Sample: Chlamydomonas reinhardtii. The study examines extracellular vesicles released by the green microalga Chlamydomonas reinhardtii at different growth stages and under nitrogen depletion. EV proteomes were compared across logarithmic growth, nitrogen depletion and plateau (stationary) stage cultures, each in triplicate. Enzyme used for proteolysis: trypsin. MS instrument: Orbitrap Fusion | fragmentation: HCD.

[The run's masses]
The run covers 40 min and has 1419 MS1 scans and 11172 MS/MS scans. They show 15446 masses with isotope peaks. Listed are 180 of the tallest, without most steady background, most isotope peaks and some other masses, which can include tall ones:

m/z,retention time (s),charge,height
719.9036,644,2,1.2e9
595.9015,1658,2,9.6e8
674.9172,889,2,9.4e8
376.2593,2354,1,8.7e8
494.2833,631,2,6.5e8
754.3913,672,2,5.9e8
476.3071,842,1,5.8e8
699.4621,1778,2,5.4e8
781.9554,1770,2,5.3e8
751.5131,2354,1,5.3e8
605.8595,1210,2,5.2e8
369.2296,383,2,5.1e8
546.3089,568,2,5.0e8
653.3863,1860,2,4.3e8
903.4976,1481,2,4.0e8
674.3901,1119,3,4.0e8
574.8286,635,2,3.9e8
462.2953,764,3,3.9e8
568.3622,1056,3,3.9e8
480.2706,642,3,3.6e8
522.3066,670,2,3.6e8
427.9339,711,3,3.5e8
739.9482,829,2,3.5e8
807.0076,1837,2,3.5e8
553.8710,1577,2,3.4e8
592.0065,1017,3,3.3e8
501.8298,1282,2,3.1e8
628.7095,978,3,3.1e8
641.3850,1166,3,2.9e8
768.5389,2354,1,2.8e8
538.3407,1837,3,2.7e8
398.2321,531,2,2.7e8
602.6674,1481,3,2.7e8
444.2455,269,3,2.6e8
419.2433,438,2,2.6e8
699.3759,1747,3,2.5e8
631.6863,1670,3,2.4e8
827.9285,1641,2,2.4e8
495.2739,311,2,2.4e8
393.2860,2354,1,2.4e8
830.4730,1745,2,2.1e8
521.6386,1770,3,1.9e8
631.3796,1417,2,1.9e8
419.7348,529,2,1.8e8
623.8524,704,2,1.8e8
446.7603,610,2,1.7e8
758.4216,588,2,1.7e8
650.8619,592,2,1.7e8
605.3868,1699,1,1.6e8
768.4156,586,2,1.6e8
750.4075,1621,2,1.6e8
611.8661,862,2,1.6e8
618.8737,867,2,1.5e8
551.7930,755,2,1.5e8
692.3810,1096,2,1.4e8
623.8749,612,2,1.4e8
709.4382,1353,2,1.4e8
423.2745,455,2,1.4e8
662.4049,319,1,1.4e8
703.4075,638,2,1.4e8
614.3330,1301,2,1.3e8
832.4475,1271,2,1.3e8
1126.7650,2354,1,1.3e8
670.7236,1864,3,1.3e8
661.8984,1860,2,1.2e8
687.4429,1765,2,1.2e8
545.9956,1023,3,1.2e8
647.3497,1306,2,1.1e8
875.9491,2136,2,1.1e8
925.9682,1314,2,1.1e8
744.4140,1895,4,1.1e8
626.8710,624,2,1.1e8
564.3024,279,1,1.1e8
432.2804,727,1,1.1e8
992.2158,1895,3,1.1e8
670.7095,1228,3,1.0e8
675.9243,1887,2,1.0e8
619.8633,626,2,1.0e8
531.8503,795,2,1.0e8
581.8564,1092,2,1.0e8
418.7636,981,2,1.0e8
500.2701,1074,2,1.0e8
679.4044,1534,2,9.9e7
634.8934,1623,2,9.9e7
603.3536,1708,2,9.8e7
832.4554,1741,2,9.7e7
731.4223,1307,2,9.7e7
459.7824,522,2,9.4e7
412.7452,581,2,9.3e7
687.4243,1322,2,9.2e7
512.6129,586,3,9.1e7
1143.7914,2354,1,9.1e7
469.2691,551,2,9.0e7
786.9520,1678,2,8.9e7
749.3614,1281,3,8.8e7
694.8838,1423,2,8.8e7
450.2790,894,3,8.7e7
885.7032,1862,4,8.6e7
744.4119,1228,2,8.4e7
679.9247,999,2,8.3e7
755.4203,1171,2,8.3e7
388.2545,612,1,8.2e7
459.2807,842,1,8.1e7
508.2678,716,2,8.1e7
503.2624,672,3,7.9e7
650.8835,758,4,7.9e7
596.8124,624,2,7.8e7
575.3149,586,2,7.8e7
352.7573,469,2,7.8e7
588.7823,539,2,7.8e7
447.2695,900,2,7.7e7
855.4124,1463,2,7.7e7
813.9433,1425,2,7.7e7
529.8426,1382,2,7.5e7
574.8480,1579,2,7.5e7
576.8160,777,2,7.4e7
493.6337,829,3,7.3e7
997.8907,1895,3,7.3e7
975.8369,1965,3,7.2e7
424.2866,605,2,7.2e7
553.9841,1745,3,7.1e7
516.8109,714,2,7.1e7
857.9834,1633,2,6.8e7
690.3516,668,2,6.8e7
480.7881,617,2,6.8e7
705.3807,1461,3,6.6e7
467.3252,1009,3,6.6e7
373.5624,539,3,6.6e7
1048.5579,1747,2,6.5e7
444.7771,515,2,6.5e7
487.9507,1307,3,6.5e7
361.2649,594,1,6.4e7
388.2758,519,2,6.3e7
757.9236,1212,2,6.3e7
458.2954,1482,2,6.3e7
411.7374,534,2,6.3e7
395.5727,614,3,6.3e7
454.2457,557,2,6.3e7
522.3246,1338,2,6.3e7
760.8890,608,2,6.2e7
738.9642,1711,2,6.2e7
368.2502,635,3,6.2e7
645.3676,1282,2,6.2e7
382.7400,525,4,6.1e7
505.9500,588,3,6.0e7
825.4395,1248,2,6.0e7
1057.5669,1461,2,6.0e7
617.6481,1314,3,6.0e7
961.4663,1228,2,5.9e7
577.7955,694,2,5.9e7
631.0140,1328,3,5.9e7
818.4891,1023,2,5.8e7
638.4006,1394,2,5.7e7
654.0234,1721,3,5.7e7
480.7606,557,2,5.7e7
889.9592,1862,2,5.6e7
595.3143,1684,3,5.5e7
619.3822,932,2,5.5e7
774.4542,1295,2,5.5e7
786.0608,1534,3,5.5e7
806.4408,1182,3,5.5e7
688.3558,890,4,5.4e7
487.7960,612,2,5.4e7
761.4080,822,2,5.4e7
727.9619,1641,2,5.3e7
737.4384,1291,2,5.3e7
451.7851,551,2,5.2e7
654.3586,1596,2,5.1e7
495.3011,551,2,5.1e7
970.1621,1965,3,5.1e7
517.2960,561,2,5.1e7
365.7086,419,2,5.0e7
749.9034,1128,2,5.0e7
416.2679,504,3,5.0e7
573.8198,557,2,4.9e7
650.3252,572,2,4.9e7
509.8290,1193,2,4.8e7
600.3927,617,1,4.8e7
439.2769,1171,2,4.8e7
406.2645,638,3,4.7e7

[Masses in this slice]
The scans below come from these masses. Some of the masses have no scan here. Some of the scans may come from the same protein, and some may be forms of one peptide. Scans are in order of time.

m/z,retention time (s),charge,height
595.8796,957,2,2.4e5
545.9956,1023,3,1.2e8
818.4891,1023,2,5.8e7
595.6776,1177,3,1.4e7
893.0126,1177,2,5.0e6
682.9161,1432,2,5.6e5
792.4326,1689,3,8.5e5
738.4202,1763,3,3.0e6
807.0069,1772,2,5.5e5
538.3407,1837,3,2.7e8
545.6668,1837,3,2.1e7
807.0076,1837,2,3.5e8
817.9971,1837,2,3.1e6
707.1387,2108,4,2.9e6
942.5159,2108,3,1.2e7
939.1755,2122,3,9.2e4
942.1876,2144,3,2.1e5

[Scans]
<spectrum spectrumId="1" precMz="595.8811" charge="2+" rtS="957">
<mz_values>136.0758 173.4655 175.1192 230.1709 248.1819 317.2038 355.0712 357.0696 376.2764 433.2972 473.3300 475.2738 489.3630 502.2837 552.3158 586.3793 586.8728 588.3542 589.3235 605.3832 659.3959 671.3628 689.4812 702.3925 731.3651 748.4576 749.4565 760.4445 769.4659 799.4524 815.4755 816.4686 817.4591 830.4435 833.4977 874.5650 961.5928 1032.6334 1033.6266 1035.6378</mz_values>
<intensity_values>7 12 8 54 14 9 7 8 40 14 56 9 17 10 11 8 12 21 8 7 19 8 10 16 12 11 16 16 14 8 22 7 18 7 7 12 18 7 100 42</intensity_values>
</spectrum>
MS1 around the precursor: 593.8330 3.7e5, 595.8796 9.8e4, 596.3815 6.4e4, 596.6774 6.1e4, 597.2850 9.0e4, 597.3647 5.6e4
Assignments:
* 376.2764 = y1+ +K[TMT6plex]
* 489.3630 = y2+ +L
* 689.4812 = y4+ +SL
* 874.5650 = y6+ +GQ
* 317.2038 = b1+ +[TMT6plex]-S
* 502.2837 = b3+ +GQ
* 589.3235 = b4+ +S
* 702.3925 = b5+ +L
* 815.4755 = b6+ +L
* 586.8728 = parent-H2O++
* 230.1709 = cleaved tag
Peptide call: [TMT6plex]-SGQSLLK[TMT6plex]
Estimated confidence: confident, 98%

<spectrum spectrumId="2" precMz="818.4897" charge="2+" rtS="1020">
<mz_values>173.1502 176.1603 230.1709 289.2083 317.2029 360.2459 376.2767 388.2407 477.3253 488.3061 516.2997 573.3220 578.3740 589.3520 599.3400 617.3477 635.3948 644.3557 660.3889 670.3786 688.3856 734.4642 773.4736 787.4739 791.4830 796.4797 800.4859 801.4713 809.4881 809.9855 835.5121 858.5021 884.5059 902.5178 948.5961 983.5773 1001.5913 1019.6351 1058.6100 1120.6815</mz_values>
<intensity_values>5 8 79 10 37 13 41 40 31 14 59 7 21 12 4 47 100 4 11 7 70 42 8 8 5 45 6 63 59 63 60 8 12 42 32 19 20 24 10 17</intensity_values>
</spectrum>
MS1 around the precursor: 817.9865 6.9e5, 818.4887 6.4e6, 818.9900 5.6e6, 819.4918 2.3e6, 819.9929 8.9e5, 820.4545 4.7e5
Assignments:
* 376.2767 = y1+ +K[TMT6plex]
* 477.3253 = y2+ +T
* 578.3740 = y3+ +T
* 635.3948 = y4+ +G
* 734.4642 = y5+ +V
* 835.5121 = y6+ +T
* 948.5961 = y7+ +L
* 1019.6351 = y8+ +A
* 1120.6815 = y9+ +T
* 660.3889 = y11++ +AQ
* 317.2029 = b1+ +[TMT6plex]-S
* 388.2407 = b2+ +A
* 516.2997 = b3+ +Q
* 617.3477 = b4+ +T
* 688.3856 = b5+ +A
* 801.4713 = b6+ +L
* 902.5178 = b7+ +T
* 1001.5913 = b8+ +V
* 1058.6100 = b9+ +G
* 599.3400 = b4-H2O+
* 670.3786 = b5-H2O+
* 884.5059 = b7-H2O+
* 983.5773 = b8-H2O+
* 289.2083 = a1+
* 360.2459 = a2+
* 488.3061 = a3+
* 589.3520 = a4+
* 773.4736 = a6+
* 809.4881 = parent-H2O++
* 230.1709 = cleaved tag
* 809.9855 = parent-H2O++ isotope
Peptide call: [TMT6plex]-SAQTALTVGTTK[TMT6plex]
Estimated confidence: confident, 99%

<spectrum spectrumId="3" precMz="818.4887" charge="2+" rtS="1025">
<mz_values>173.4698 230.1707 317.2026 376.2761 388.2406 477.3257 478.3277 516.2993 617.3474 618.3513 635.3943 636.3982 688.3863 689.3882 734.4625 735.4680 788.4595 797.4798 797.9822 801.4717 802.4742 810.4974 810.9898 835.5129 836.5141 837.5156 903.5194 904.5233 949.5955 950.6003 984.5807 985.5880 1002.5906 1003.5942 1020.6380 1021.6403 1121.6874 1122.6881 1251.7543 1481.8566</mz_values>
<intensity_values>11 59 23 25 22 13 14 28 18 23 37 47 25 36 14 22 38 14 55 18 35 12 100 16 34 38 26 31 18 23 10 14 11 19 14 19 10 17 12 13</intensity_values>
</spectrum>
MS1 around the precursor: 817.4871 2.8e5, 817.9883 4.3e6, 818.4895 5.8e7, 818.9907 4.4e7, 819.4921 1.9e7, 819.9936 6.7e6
Same precursor as scan 2 and at about the same time. Recurring here: scan 2's b4+, b5+, b6+, y1+, y2+, y4+, y5+ and y6+.
Assignments:
* 376.2761 = y1+ +K[TMT6plex]
* 477.3257 = y2+ +T
* 635.3943 = y4+ +GT
* 734.4625 = y5+ +V
* 835.5129 = y6+ +T
* 317.2026 = b1+ +[TMT6plex]-S
* 388.2406 = b2+ +A
* 516.2993 = b3+ +Q
* 617.3474 = b4+ +T
* 688.3863 = b5+ +A
* 801.4717 = b6+ +L
* 230.1707 = cleaved tag
Peptide call: [TMT6plex]-SAQTALTVGTTK[TMT6plex]
Estimated confidence: confident, 99%

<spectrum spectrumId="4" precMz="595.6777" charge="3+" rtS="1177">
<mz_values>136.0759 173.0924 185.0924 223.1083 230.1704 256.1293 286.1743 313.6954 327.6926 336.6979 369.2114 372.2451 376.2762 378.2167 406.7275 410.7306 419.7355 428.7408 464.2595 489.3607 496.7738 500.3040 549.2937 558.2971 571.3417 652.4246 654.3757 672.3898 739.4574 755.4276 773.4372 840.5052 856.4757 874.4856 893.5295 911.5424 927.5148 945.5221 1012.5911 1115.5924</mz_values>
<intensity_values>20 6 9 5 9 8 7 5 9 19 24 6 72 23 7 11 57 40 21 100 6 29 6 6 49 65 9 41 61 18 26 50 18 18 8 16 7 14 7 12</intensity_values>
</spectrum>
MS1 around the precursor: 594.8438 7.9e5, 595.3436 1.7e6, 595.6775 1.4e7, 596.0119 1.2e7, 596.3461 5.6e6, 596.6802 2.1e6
Assignments:
* 376.2762 = y1+ +K[TMT6plex]
* 489.3607 = y2+ +L
* 652.4246 = y3+ +Y
* 739.4574 = y4+ +S
* 840.5052 = y5+ +T
* 911.5424 = y6+ +A
* 1012.5911 = y7+ +T
* 372.2451 = b2+ +[TMT6plex]-AA
* 500.3040 = b3+ +Q
* 571.3417 = b4+ +A
* 672.3898 = b5+ +T
* 773.4372 = b6+ +T
* 874.4856 = b7+ +T
* 945.5221 = b8+ +A
* 893.5295 = y6-H2O+
* 654.3757 = b5-H2O+
* 755.4276 = b6-H2O+
* 856.4757 = b7-H2O+
* 927.5148 = b8-H2O+
* 1115.5924 = b10-H2O+
* 173.0924 = AT internal
* 136.0759 = imm Y
* 230.1704 = cleaved tag
Peptide call: [TMT6plex]-AAQATTTATSYLK[TMT6plex]
Estimated confidence: confident, 99%

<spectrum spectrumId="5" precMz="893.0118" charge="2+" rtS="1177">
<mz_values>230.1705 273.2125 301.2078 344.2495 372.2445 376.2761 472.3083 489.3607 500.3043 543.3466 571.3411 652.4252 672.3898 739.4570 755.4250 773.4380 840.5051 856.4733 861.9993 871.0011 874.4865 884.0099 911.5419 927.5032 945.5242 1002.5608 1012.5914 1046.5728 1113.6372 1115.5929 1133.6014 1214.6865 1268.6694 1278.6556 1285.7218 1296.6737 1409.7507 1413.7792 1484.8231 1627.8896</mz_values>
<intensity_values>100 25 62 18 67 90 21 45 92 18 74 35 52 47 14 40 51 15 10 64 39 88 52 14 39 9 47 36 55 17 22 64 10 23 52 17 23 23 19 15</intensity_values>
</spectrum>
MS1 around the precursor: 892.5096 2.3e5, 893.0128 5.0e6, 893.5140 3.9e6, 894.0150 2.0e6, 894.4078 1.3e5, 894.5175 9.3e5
The same neutral mass as scan 4, at another charge and at about the same time. The peaks in common include scan 4's b8+, y1+, y2+, y3+, y4+, y5+, y6+ and y7+.
Assignments:
* 376.2761 = y1+ +K[TMT6plex]
* 489.3607 = y2+ +L
* 652.4252 = y3+ +Y
* 739.4570 = y4+ +S
* 840.5051 = y5+ +T
* 911.5419 = y6+ +A
* 1012.5914 = y7+ +T
* 1113.6372 = y8+ +T
* 1214.6865 = y9+ +T
* 1285.7218 = y10+ +A
* 1413.7792 = y11+ +Q
* 1484.8231 = y12+ +A
* 301.2078 = b1+ +[TMT6plex]-A
* 372.2445 = b2+ +A
* 500.3043 = b3+ +Q
* 571.3411 = b4+ +A
* 672.3898 = b5+ +T
* 773.4380 = b6+ +T
* 874.4865 = b7+ +T
* 945.5242 = b8+ +A
* 1046.5728 = b9+ +T
* 1133.6014 = b10+ +S
* 1296.6737 = b11+ +Y
* 1409.7507 = b12+ +L
* 755.4250 = b6-H2O+
* 856.4733 = b7-H2O+
* 927.5032 = b8-H2O+
* 1115.5929 = b10-H2O+
* 1278.6556 = b11-H2O+
* 273.2125 = a1+
* 344.2495 = a2+
* 472.3083 = a3+
* 543.3466 = a4+
* 1268.6694 = a11+
* 884.0099 = parent-H2O++
* 230.1705 = cleaved tag
Peptide call: [TMT6plex]-AAQATTTATSYLK[TMT6plex]
Estimated confidence: confident, 99%

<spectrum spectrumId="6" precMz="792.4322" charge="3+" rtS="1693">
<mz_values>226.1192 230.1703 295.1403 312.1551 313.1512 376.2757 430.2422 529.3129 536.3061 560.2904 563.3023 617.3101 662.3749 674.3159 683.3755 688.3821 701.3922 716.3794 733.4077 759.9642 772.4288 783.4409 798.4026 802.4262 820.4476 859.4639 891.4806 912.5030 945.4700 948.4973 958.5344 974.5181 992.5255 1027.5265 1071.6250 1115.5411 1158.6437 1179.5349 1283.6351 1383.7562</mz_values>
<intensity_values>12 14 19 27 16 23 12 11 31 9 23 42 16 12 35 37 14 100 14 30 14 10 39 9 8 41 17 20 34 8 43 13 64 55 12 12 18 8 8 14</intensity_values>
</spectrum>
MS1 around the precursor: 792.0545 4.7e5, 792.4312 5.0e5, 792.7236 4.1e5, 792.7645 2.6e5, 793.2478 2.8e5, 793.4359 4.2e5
Assignments:
* 430.2422 = y4+
* 529.3129 = y5+ +V
* 701.3922 = y7+ +TA
* 772.4288 = y8+ +A
* 859.4639 = y9+ +S
* 958.5344 = y10+ +V
* 1071.6250 = y11+ +I
* 536.3061 = y11++
* 1158.6437 = y12+ +S
* 1383.7562 = y14+ +PQ
* 563.3023 = b3+ +[TMT6plex]-AFD
* 662.3749 = b4+ +V
* 733.4077 = b5+ +A
* 820.4476 = b6+ +S
* 891.4806 = b7+ +A
* 992.5255 = b8+ +T
* 683.3755 = y7-H2O+
* 802.4262 = b6-H2O+
* 974.5181 = b8-H2O+
* 226.1192 = PQ internal
* 295.1403 = PQS-H2O internal
* 313.1512 = PQS internal
* 230.1703 = cleaved tag
Peptide call: [TMT6plex]-AFDVASATPQSIVSATAVGPTR
Estimated confidence: confident, 99%
Apparently also in the isolation window: [TMT6plex]-DSQGVPVDPASM[Oxidation]FDFC[Carbamidomethyl]K[TMT6plex], 3+, precursor 792.06. Ions: y1+ 376.2757, b3+ 560.2904, b4+ 617.3101, b5+ 716.3794, y4+ 798.4026, b7+ 912.5030, y5+ 945.4700, b8+ 1027.5265, y7+ 1179.5349

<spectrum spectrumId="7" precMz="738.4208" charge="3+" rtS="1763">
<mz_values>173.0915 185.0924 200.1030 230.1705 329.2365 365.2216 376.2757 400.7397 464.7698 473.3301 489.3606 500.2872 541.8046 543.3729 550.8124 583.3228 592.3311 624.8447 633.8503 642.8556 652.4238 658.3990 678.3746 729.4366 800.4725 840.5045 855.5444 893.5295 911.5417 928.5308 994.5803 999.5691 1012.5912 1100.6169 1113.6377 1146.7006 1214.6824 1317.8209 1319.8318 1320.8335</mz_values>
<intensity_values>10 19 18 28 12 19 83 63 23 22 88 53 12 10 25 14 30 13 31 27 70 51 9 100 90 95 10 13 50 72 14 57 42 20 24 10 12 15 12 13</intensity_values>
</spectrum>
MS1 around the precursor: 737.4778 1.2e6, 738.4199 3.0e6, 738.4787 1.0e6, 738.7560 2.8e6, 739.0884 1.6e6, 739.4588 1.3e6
Relative to scan 4, the neutral mass is about 428.23 Da heavier. Recurring here: that scan's y1+, y2+, y3+, y5+, y6+ and y7+. Shifted by that mass: scan 4's b2+ to 800.4725 (b6+ here), b3+ to 928.5308 (b7+ here), b4+ to 999.5691 (b8+ here), b5+ to 1100.6169 (b9+ here).
Assignments:
* 376.2757 = y1+ +K[TMT6plex]
* 489.3606 = y2+ +L
* 652.4238 = y3+ +Y
* 840.5045 = y5+ +TS
* 911.5417 = y6+ +A
* 1012.5912 = y7+ +T
* 1113.6377 = y8+ +T
* 1214.6824 = y9+ +T
* 543.3729 = b3+ +[TMT6plex]-LTV
* 658.3990 = b4+ +N[Deamidated]
* 729.4366 = b5+ +A
* 800.4725 = b6+ +A
* 928.5308 = b7+ +Q
* 999.5691 = b8+ +A
* 1100.6169 = b9+ +T
* 893.5295 = y6-H2O+
* 994.5803 = y7-H2O+
* 173.0915 = AT internal
* 200.1030 = AQ internal
* 230.1705 = cleaved tag
Peptide call: [TMT6plex]-LTVN[Deamidated]AAQATTTATSYLK[TMT6plex]
Estimated confidence: confident, 99%

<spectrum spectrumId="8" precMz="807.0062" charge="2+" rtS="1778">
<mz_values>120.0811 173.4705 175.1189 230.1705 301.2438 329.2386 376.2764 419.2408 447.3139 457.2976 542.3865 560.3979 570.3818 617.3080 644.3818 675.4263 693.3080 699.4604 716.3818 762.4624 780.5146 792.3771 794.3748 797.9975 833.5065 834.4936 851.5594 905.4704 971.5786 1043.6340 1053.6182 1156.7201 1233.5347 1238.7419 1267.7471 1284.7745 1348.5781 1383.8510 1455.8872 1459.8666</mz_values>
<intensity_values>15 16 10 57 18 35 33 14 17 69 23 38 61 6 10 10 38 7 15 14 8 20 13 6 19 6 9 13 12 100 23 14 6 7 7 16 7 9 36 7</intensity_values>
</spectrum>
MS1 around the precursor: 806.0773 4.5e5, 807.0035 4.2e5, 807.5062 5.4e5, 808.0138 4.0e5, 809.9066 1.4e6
Assignments:
* 376.2764 = y1+ +K[TMT6plex]
* 447.3139 = y2+ +A
* 560.3979 = y3+ +L
* 675.4263 = y4+ +D
* 762.4624 = y5+ +S
* 1043.6340 = y8+ +PIA
* 1156.7201 = y9+ +L
* 1284.7745 = y10+ +Q
* 329.2386 = b1+ +[TMT6plex]-V
* 457.2976 = b2+ +Q
* 570.3818 = b3+ +L
* 780.5146 = b5+ +PI
* 851.5594 = b6+ +A
* 1053.6182 = b8+ +SD
* 1267.7471 = y10-NH3+
* 301.2438 = a1+
* 542.3865 = a3+
* 797.9975 = parent-H2O++
* 230.1705 = cleaved tag
Peptide call: [TMT6plex]-VQLPIASDLAK[TMT6plex]
Estimated confidence: confident, 99%

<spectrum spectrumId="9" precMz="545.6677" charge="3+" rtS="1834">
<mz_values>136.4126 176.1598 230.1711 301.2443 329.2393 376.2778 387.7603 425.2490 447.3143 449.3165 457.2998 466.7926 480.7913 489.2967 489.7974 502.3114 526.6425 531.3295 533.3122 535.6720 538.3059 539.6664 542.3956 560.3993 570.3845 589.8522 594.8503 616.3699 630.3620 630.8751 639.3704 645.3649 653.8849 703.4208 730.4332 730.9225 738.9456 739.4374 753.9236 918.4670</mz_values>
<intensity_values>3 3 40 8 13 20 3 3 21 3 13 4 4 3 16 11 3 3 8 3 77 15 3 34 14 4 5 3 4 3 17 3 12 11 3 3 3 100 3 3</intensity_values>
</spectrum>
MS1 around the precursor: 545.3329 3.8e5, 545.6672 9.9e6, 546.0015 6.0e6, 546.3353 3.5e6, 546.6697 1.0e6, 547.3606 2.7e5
Against scan 8, this peptide measures about 21.98 Da heavier. Recurring here: scan 8's b1+, b2+, b3+, y1+, y2+ and y3+.
Assignments:
* 376.2778 = y1+ +K[TMT6plex]
* 447.3143 = y2+ +A
* 560.3993 = y3+ +L
* 533.3122 = y8++
* 589.8522 = y9++ +L
* 653.8849 = y10++ +Q
* 329.2393 = b1+ +[TMT6plex]-V
* 457.2998 = b2+ +Q
* 570.3845 = b3+ +L
* 645.3649 = y10-NH3++
* 301.2443 = a1+
* 539.6664 = parent-H2O+++
* 230.1711 = cleaved tag
Peptide call: [TMT6plex]-VQLPIASDLAK[TMT6plex] with a sodium ion in place of a proton (+21.982 Da) (unlocalised)
Estimated confidence: fairly confident, 90%

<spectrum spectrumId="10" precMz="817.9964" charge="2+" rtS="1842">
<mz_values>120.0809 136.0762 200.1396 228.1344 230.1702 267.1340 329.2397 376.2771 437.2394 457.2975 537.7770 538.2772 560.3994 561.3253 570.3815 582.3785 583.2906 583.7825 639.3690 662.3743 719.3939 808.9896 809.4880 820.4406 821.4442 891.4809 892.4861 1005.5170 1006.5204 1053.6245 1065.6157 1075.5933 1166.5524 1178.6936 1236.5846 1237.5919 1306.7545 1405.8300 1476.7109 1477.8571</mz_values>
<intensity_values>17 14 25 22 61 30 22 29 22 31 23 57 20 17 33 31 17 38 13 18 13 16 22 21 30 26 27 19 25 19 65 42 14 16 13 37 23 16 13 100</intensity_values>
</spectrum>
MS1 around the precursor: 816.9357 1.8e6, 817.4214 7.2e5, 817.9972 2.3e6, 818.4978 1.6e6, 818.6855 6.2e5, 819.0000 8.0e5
Same neutral mass as scan 9, at another charge and at about the same time. Shared peaks include that scan's b1+, b2+, b3+, y1+ and y3+.
Assignments:
* 376.2771 = y1+ +K[TMT6plex]
* 560.3994 = y3+ +LA
* 1065.6157 = y8+
* 1178.6936 = y9+ +L
* 1306.7545 = y10+ +Q
* 329.2397 = b1+ +[TMT6plex]-V
* 457.2975 = b2+ +Q
* 570.3815 = b3+ +L
* 1075.5933 = b8+
* 808.9896 = parent-H2O++
* 809.4880 = parent-NH3++
* 230.1702 = cleaved tag
Peptide call: [TMT6plex]-VQLPIASDLAK[TMT6plex] with a sodium ion in place of a proton (+21.982 Da); the site is not settled
Estimated confidence: fairly confident, 90%

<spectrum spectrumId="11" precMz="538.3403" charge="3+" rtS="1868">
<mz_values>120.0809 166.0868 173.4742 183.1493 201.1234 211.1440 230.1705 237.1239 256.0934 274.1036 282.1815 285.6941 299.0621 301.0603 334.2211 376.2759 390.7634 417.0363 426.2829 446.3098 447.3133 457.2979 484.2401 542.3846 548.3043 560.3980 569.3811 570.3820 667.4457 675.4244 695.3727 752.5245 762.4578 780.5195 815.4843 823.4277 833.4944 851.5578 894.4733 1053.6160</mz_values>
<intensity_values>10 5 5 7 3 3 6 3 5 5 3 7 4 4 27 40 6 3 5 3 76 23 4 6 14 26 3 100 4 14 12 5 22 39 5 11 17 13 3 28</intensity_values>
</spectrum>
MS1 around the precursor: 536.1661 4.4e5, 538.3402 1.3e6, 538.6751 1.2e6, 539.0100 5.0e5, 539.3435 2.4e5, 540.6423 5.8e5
Same neutral mass as scan 8, in a different charge state. Shared peaks include that scan's b5+, b6+, b8+, y1+, y2+, y3+, y4+ and y5+.
Assignments:
* 376.2759 = y1+ +K[TMT6plex]
* 447.3133 = y2+ +A
* 560.3980 = y3+ +L
* 675.4244 = y4+ +D
* 762.4578 = y5+ +S
* 833.4944 = y6+ +A
* 457.2979 = b2+ +[TMT6plex]-VQ
* 570.3820 = b3+ +L
* 780.5195 = b5+ +PI
* 851.5578 = b6+ +A
* 1053.6160 = b8+ +SD
* 815.4843 = y6-H2O+
* 542.3846 = a3+
* 752.5245 = a5+
* 183.1493 = LP-CO internal
* 211.1440 = LP internal
* 256.0934 = ASD-H2O internal
* 274.1036 = ASD internal
* 282.1815 = PIA internal
* 484.2401 = PIASD internal
* 230.1705 = cleaved tag
Peptide call: [TMT6plex]-VQLPIASDLAK[TMT6plex]
Estimated confidence: confident, 99%

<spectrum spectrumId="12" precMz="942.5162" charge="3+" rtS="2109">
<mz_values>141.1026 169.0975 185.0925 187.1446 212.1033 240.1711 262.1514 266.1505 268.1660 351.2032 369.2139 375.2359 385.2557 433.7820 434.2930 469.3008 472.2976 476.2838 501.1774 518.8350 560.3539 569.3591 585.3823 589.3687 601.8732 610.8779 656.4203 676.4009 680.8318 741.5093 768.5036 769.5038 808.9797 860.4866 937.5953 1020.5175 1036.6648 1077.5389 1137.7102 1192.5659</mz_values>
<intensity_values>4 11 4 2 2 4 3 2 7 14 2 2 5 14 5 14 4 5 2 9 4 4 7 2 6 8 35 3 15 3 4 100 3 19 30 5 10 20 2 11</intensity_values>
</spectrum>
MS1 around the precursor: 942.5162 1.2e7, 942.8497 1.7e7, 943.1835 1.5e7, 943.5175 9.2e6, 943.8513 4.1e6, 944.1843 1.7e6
Assignments:
* 262.1514 = y2+ +SR
* 375.2359 = y3+ +L
* 476.2838 = y4+ +T
* 589.3687 = y5+ +L
* 676.4009 = y6+ +S
* 860.4866 = y8+ +PS
* 1020.5175 = y9+ +C[Carbamidomethyl]
* 1077.5389 = y10+ +G
* 1192.5659 = y11+ +N[Deamidated]
* 680.8318 = y13++ +PA
* 472.2976 = b2+ +[TMT6plex]-LE
* 585.3823 = b3+ +L
* 656.4203 = b4+ +A
* 769.5038 = b5+ +L
* 937.5953 = b7+ +PA
* 1036.6648 = b8+ +V
* 1137.7102 = b9+ +T
* 741.5093 = a5+
* 141.1026 = PA-CO internal
* 169.0975 = PA internal
* 185.0925 = PS internal
* 212.1033 = NP internal
* 268.1660 = PAV internal
* 369.2139 = PAVT internal
* 501.1774 = PAN[Deamidated]GC[Carbamidomethyl] internal
Peptide call: [TMT6plex]-LELALPAVTTINPAN[Deamidated]GC[Carbamidomethyl]PSSLTLSR
Estimated confidence: confident, 99%

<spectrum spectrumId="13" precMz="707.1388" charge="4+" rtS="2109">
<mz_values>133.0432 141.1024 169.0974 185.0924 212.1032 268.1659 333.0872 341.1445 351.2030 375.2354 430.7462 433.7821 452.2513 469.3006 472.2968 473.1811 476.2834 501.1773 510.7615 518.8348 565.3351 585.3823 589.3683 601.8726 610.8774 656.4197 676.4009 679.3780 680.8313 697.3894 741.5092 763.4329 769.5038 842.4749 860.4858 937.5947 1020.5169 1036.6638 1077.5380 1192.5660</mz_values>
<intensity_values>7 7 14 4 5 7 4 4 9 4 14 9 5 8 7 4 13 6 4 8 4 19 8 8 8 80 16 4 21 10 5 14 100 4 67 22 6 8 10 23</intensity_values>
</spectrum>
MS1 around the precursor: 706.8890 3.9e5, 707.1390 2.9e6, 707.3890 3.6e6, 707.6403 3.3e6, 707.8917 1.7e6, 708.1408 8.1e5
The same neutral mass as scan 12, in a different charge state and at about the same time. Shared peaks include that scan's y4+, y5+, y6+, y8+, y9+, y10+, y11+ and y13++.
Assignments:
* 375.2354 = y3+ +LSR
* 476.2834 = y4+ +T
* 589.3683 = y5+ +L
* 676.4009 = y6+ +S
* 763.4329 = y7+ +S
* 860.4858 = y8+ +P
* 430.7462 = y8++
* 1020.5169 = y9+ +C[Carbamidomethyl]
* 510.7615 = y9++
* 1077.5380 = y10+ +G
* 1192.5660 = y11+ +N[Deamidated]
* 680.8313 = y13++ +PA
* 472.2968 = b2+ +[TMT6plex]-LE
* 585.3823 = b3+ +L
* 656.4197 = b4+ +A
* 769.5038 = b5+ +L
* 937.5947 = b7+ +PA
* 1036.6638 = b8+ +V
* 842.4749 = y8-H2O+
* 741.5092 = a5+
* 141.1024 = PA-CO internal
* 169.0974 = PA internal
* 185.0924 = PS internal
* 212.1032 = NP internal
* 268.1659 = PAV internal
* 333.0872 = N[Deamidated]GC[Carbamidomethyl] internal
* 341.1445 = PAN[Deamidated]G internal
* 501.1773 = PAN[Deamidated]GC[Carbamidomethyl] internal
* 133.0432 = imm C(cam)
Peptide call: [TMT6plex]-LELALPAVTTINPAN[Deamidated]GC[Carbamidomethyl]PSSLTLSR
Estimated confidence: confident, 99%

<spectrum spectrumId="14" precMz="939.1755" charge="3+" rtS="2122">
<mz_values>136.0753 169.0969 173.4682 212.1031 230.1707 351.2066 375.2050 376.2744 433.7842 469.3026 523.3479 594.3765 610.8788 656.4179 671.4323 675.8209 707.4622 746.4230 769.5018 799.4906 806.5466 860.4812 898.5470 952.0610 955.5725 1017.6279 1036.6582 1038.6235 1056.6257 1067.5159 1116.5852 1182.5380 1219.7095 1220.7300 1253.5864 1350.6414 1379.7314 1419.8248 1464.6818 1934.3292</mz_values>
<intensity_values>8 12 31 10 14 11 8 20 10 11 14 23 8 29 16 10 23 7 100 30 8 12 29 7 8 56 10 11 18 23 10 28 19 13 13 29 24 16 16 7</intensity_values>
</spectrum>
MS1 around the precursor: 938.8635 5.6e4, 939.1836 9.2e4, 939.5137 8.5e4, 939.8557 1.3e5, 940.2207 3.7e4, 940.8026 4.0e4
Assignments:
* 860.4812 = y8+
* 1182.5380 = y11+ +NGC[Trioxidation]
* 1253.5864 = y12+ +A
* 1350.6414 = y13+ +P
* 675.8209 = y13++
* 1464.6818 = y14+ +N
* 656.4179 = b4+
* 769.5018 = b5+ +L
* 1036.6582 = b8+ +PAV
* 1220.7300 = b10-H2O+
* 230.1707 = cleaved tag
Peptide call: [TMT6plex]-LELALPAVTTINPANGC[Trioxidation]PSSLTLSR
Estimated confidence: tentative, 40%

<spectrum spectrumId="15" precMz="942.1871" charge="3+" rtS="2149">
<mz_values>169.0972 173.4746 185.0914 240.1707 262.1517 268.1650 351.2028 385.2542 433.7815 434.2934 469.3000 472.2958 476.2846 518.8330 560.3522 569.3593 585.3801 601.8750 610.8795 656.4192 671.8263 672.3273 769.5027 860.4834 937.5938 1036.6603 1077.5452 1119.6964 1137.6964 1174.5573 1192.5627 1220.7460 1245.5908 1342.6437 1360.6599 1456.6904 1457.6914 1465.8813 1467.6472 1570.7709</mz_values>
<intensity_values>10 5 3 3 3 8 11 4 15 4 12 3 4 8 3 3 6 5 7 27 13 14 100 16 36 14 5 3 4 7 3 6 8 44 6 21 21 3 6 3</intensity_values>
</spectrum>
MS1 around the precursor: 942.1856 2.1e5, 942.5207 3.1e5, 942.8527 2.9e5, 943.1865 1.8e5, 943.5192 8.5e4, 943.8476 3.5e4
Against scan 13, the neutral mass is about 0.99 Da lighter. Shared peaks include that scan's b3+, b4+, b5+, b7+, b8+, y4+, y8+ and y10+.
Assignments:
* 262.1517 = y2+ +SR
* 476.2846 = y4+ +TL
* 860.4834 = y8+
* 1077.5452 = y10+ +GC[Carbamidomethyl]
* 472.2958 = b2+ +[TMT6plex]-LE
* 585.3801 = b3+ +L
* 656.4192 = b4+ +A
* 769.5027 = b5+ +L
* 937.5938 = b7+ +PA
* 1036.6603 = b8+ +V
* 1137.6964 = b9+ +T
* 1465.8813 = b12+ +TIN
* 1174.5573 = y11-NH3+
* 1245.5908 = y12-NH3+
* 1342.6437 = y13-NH3+
* 671.8263 = y13-NH3++
* 1456.6904 = y14-NH3+
* 1119.6964 = b9-H2O+
* 1220.7460 = b10-H2O+
* 169.0972 = PA internal
* 185.0914 = PS internal
* 268.1650 = PAV internal
* 672.3273 = y13-NH3++ isotope
* 1457.6914 = y14-NH3+ isotope
Peptide call: [TMT6plex]-LELALPAVTTINPANGC[Carbamidomethyl]PSSLTLSR
Estimated confidence: confident, 99%

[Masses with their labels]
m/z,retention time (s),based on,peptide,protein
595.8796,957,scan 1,[TMT6plex]-SGQSLLK[TMT6plex],Uncharacterized protein (A0A2K3CNK7)
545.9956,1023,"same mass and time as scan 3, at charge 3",[TMT6plex]-SAQTALTVGTTK[TMT6plex],Uncharacterized protein (A0A2K3CNK7)
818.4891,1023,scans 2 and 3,[TMT6plex]-SAQTALTVGTTK[TMT6plex],Uncharacterized protein (A0A2K3CNK7)
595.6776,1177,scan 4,[TMT6plex]-AAQATTTATSYLK[TMT6plex],Uncharacterized protein (A0A2K3CNK7)
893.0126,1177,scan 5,[TMT6plex]-AAQATTTATSYLK[TMT6plex],Uncharacterized protein (A0A2K3CNK7)
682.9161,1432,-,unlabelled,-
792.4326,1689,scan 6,[TMT6plex]-AFDVASATPQSIVSATAVGPTR,Uncharacterized protein (A0A2K3CNK7)
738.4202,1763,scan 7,[TMT6plex]-LTVN[Deamidated]AAQATTTATSYLK[TMT6plex],Uncharacterized protein (A0A2K3CNK7)
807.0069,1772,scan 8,[TMT6plex]-VQLPIASDLAK[TMT6plex],Uncharacterized protein (A0A2K3CNK7)
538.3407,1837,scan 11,[TMT6plex]-VQLPIASDLAK[TMT6plex],Uncharacterized protein (A0A2K3CNK7)
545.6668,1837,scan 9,"[TMT6plex]-VQLPIASDLAK[TMT6plex], carrying a sodium ion in place of a proton (+21.982 Da) at an undetermined site",Uncharacterized protein (A0A2K3CNK7)
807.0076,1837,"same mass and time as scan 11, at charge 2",[TMT6plex]-VQLPIASDLAK[TMT6plex],Uncharacterized protein (A0A2K3CNK7)
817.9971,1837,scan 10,[TMT6plex]-VQLPIASDLAK[TMT6plex] + a sodium ion in place of a proton (+21.982 Da) (site open),Uncharacterized protein (A0A2K3CNK7)
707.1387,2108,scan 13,[TMT6plex]-LELALPAVTTINPAN[Deamidated]GC[Carbamidomethyl]PSSLTLSR,Uncharacterized protein (A0A2K3CNK7)
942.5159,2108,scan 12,[TMT6plex]-LELALPAVTTINPAN[Deamidated]GC[Carbamidomethyl]PSSLTLSR,Uncharacterized protein (A0A2K3CNK7)
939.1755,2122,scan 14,[TMT6plex]-LELALPAVTTINPANGC[Trioxidation]PSSLTLSR (only a guess),"Uncharacterized protein (A0A2K3CNK7), if the peptide is right"
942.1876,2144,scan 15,[TMT6plex]-LELALPAVTTINPANGC[Carbamidomethyl]PSSLTLSR,Uncharacterized protein (A0A2K3CNK7)

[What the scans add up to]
- Scans 1, 2, 3, 4, 5, 6, 7, 8, 9, 10, 11, 12, 13 and 15: 7 peptides of Uncharacterized protein (CHLRE_18g750047v5, A0A2K3CNK7). These scans cover residues 1931-1942, 2352-2368, 2478-2484, 2527-2537 and 2626-2672 of its 4534 residues. Scan 14 may belong here too.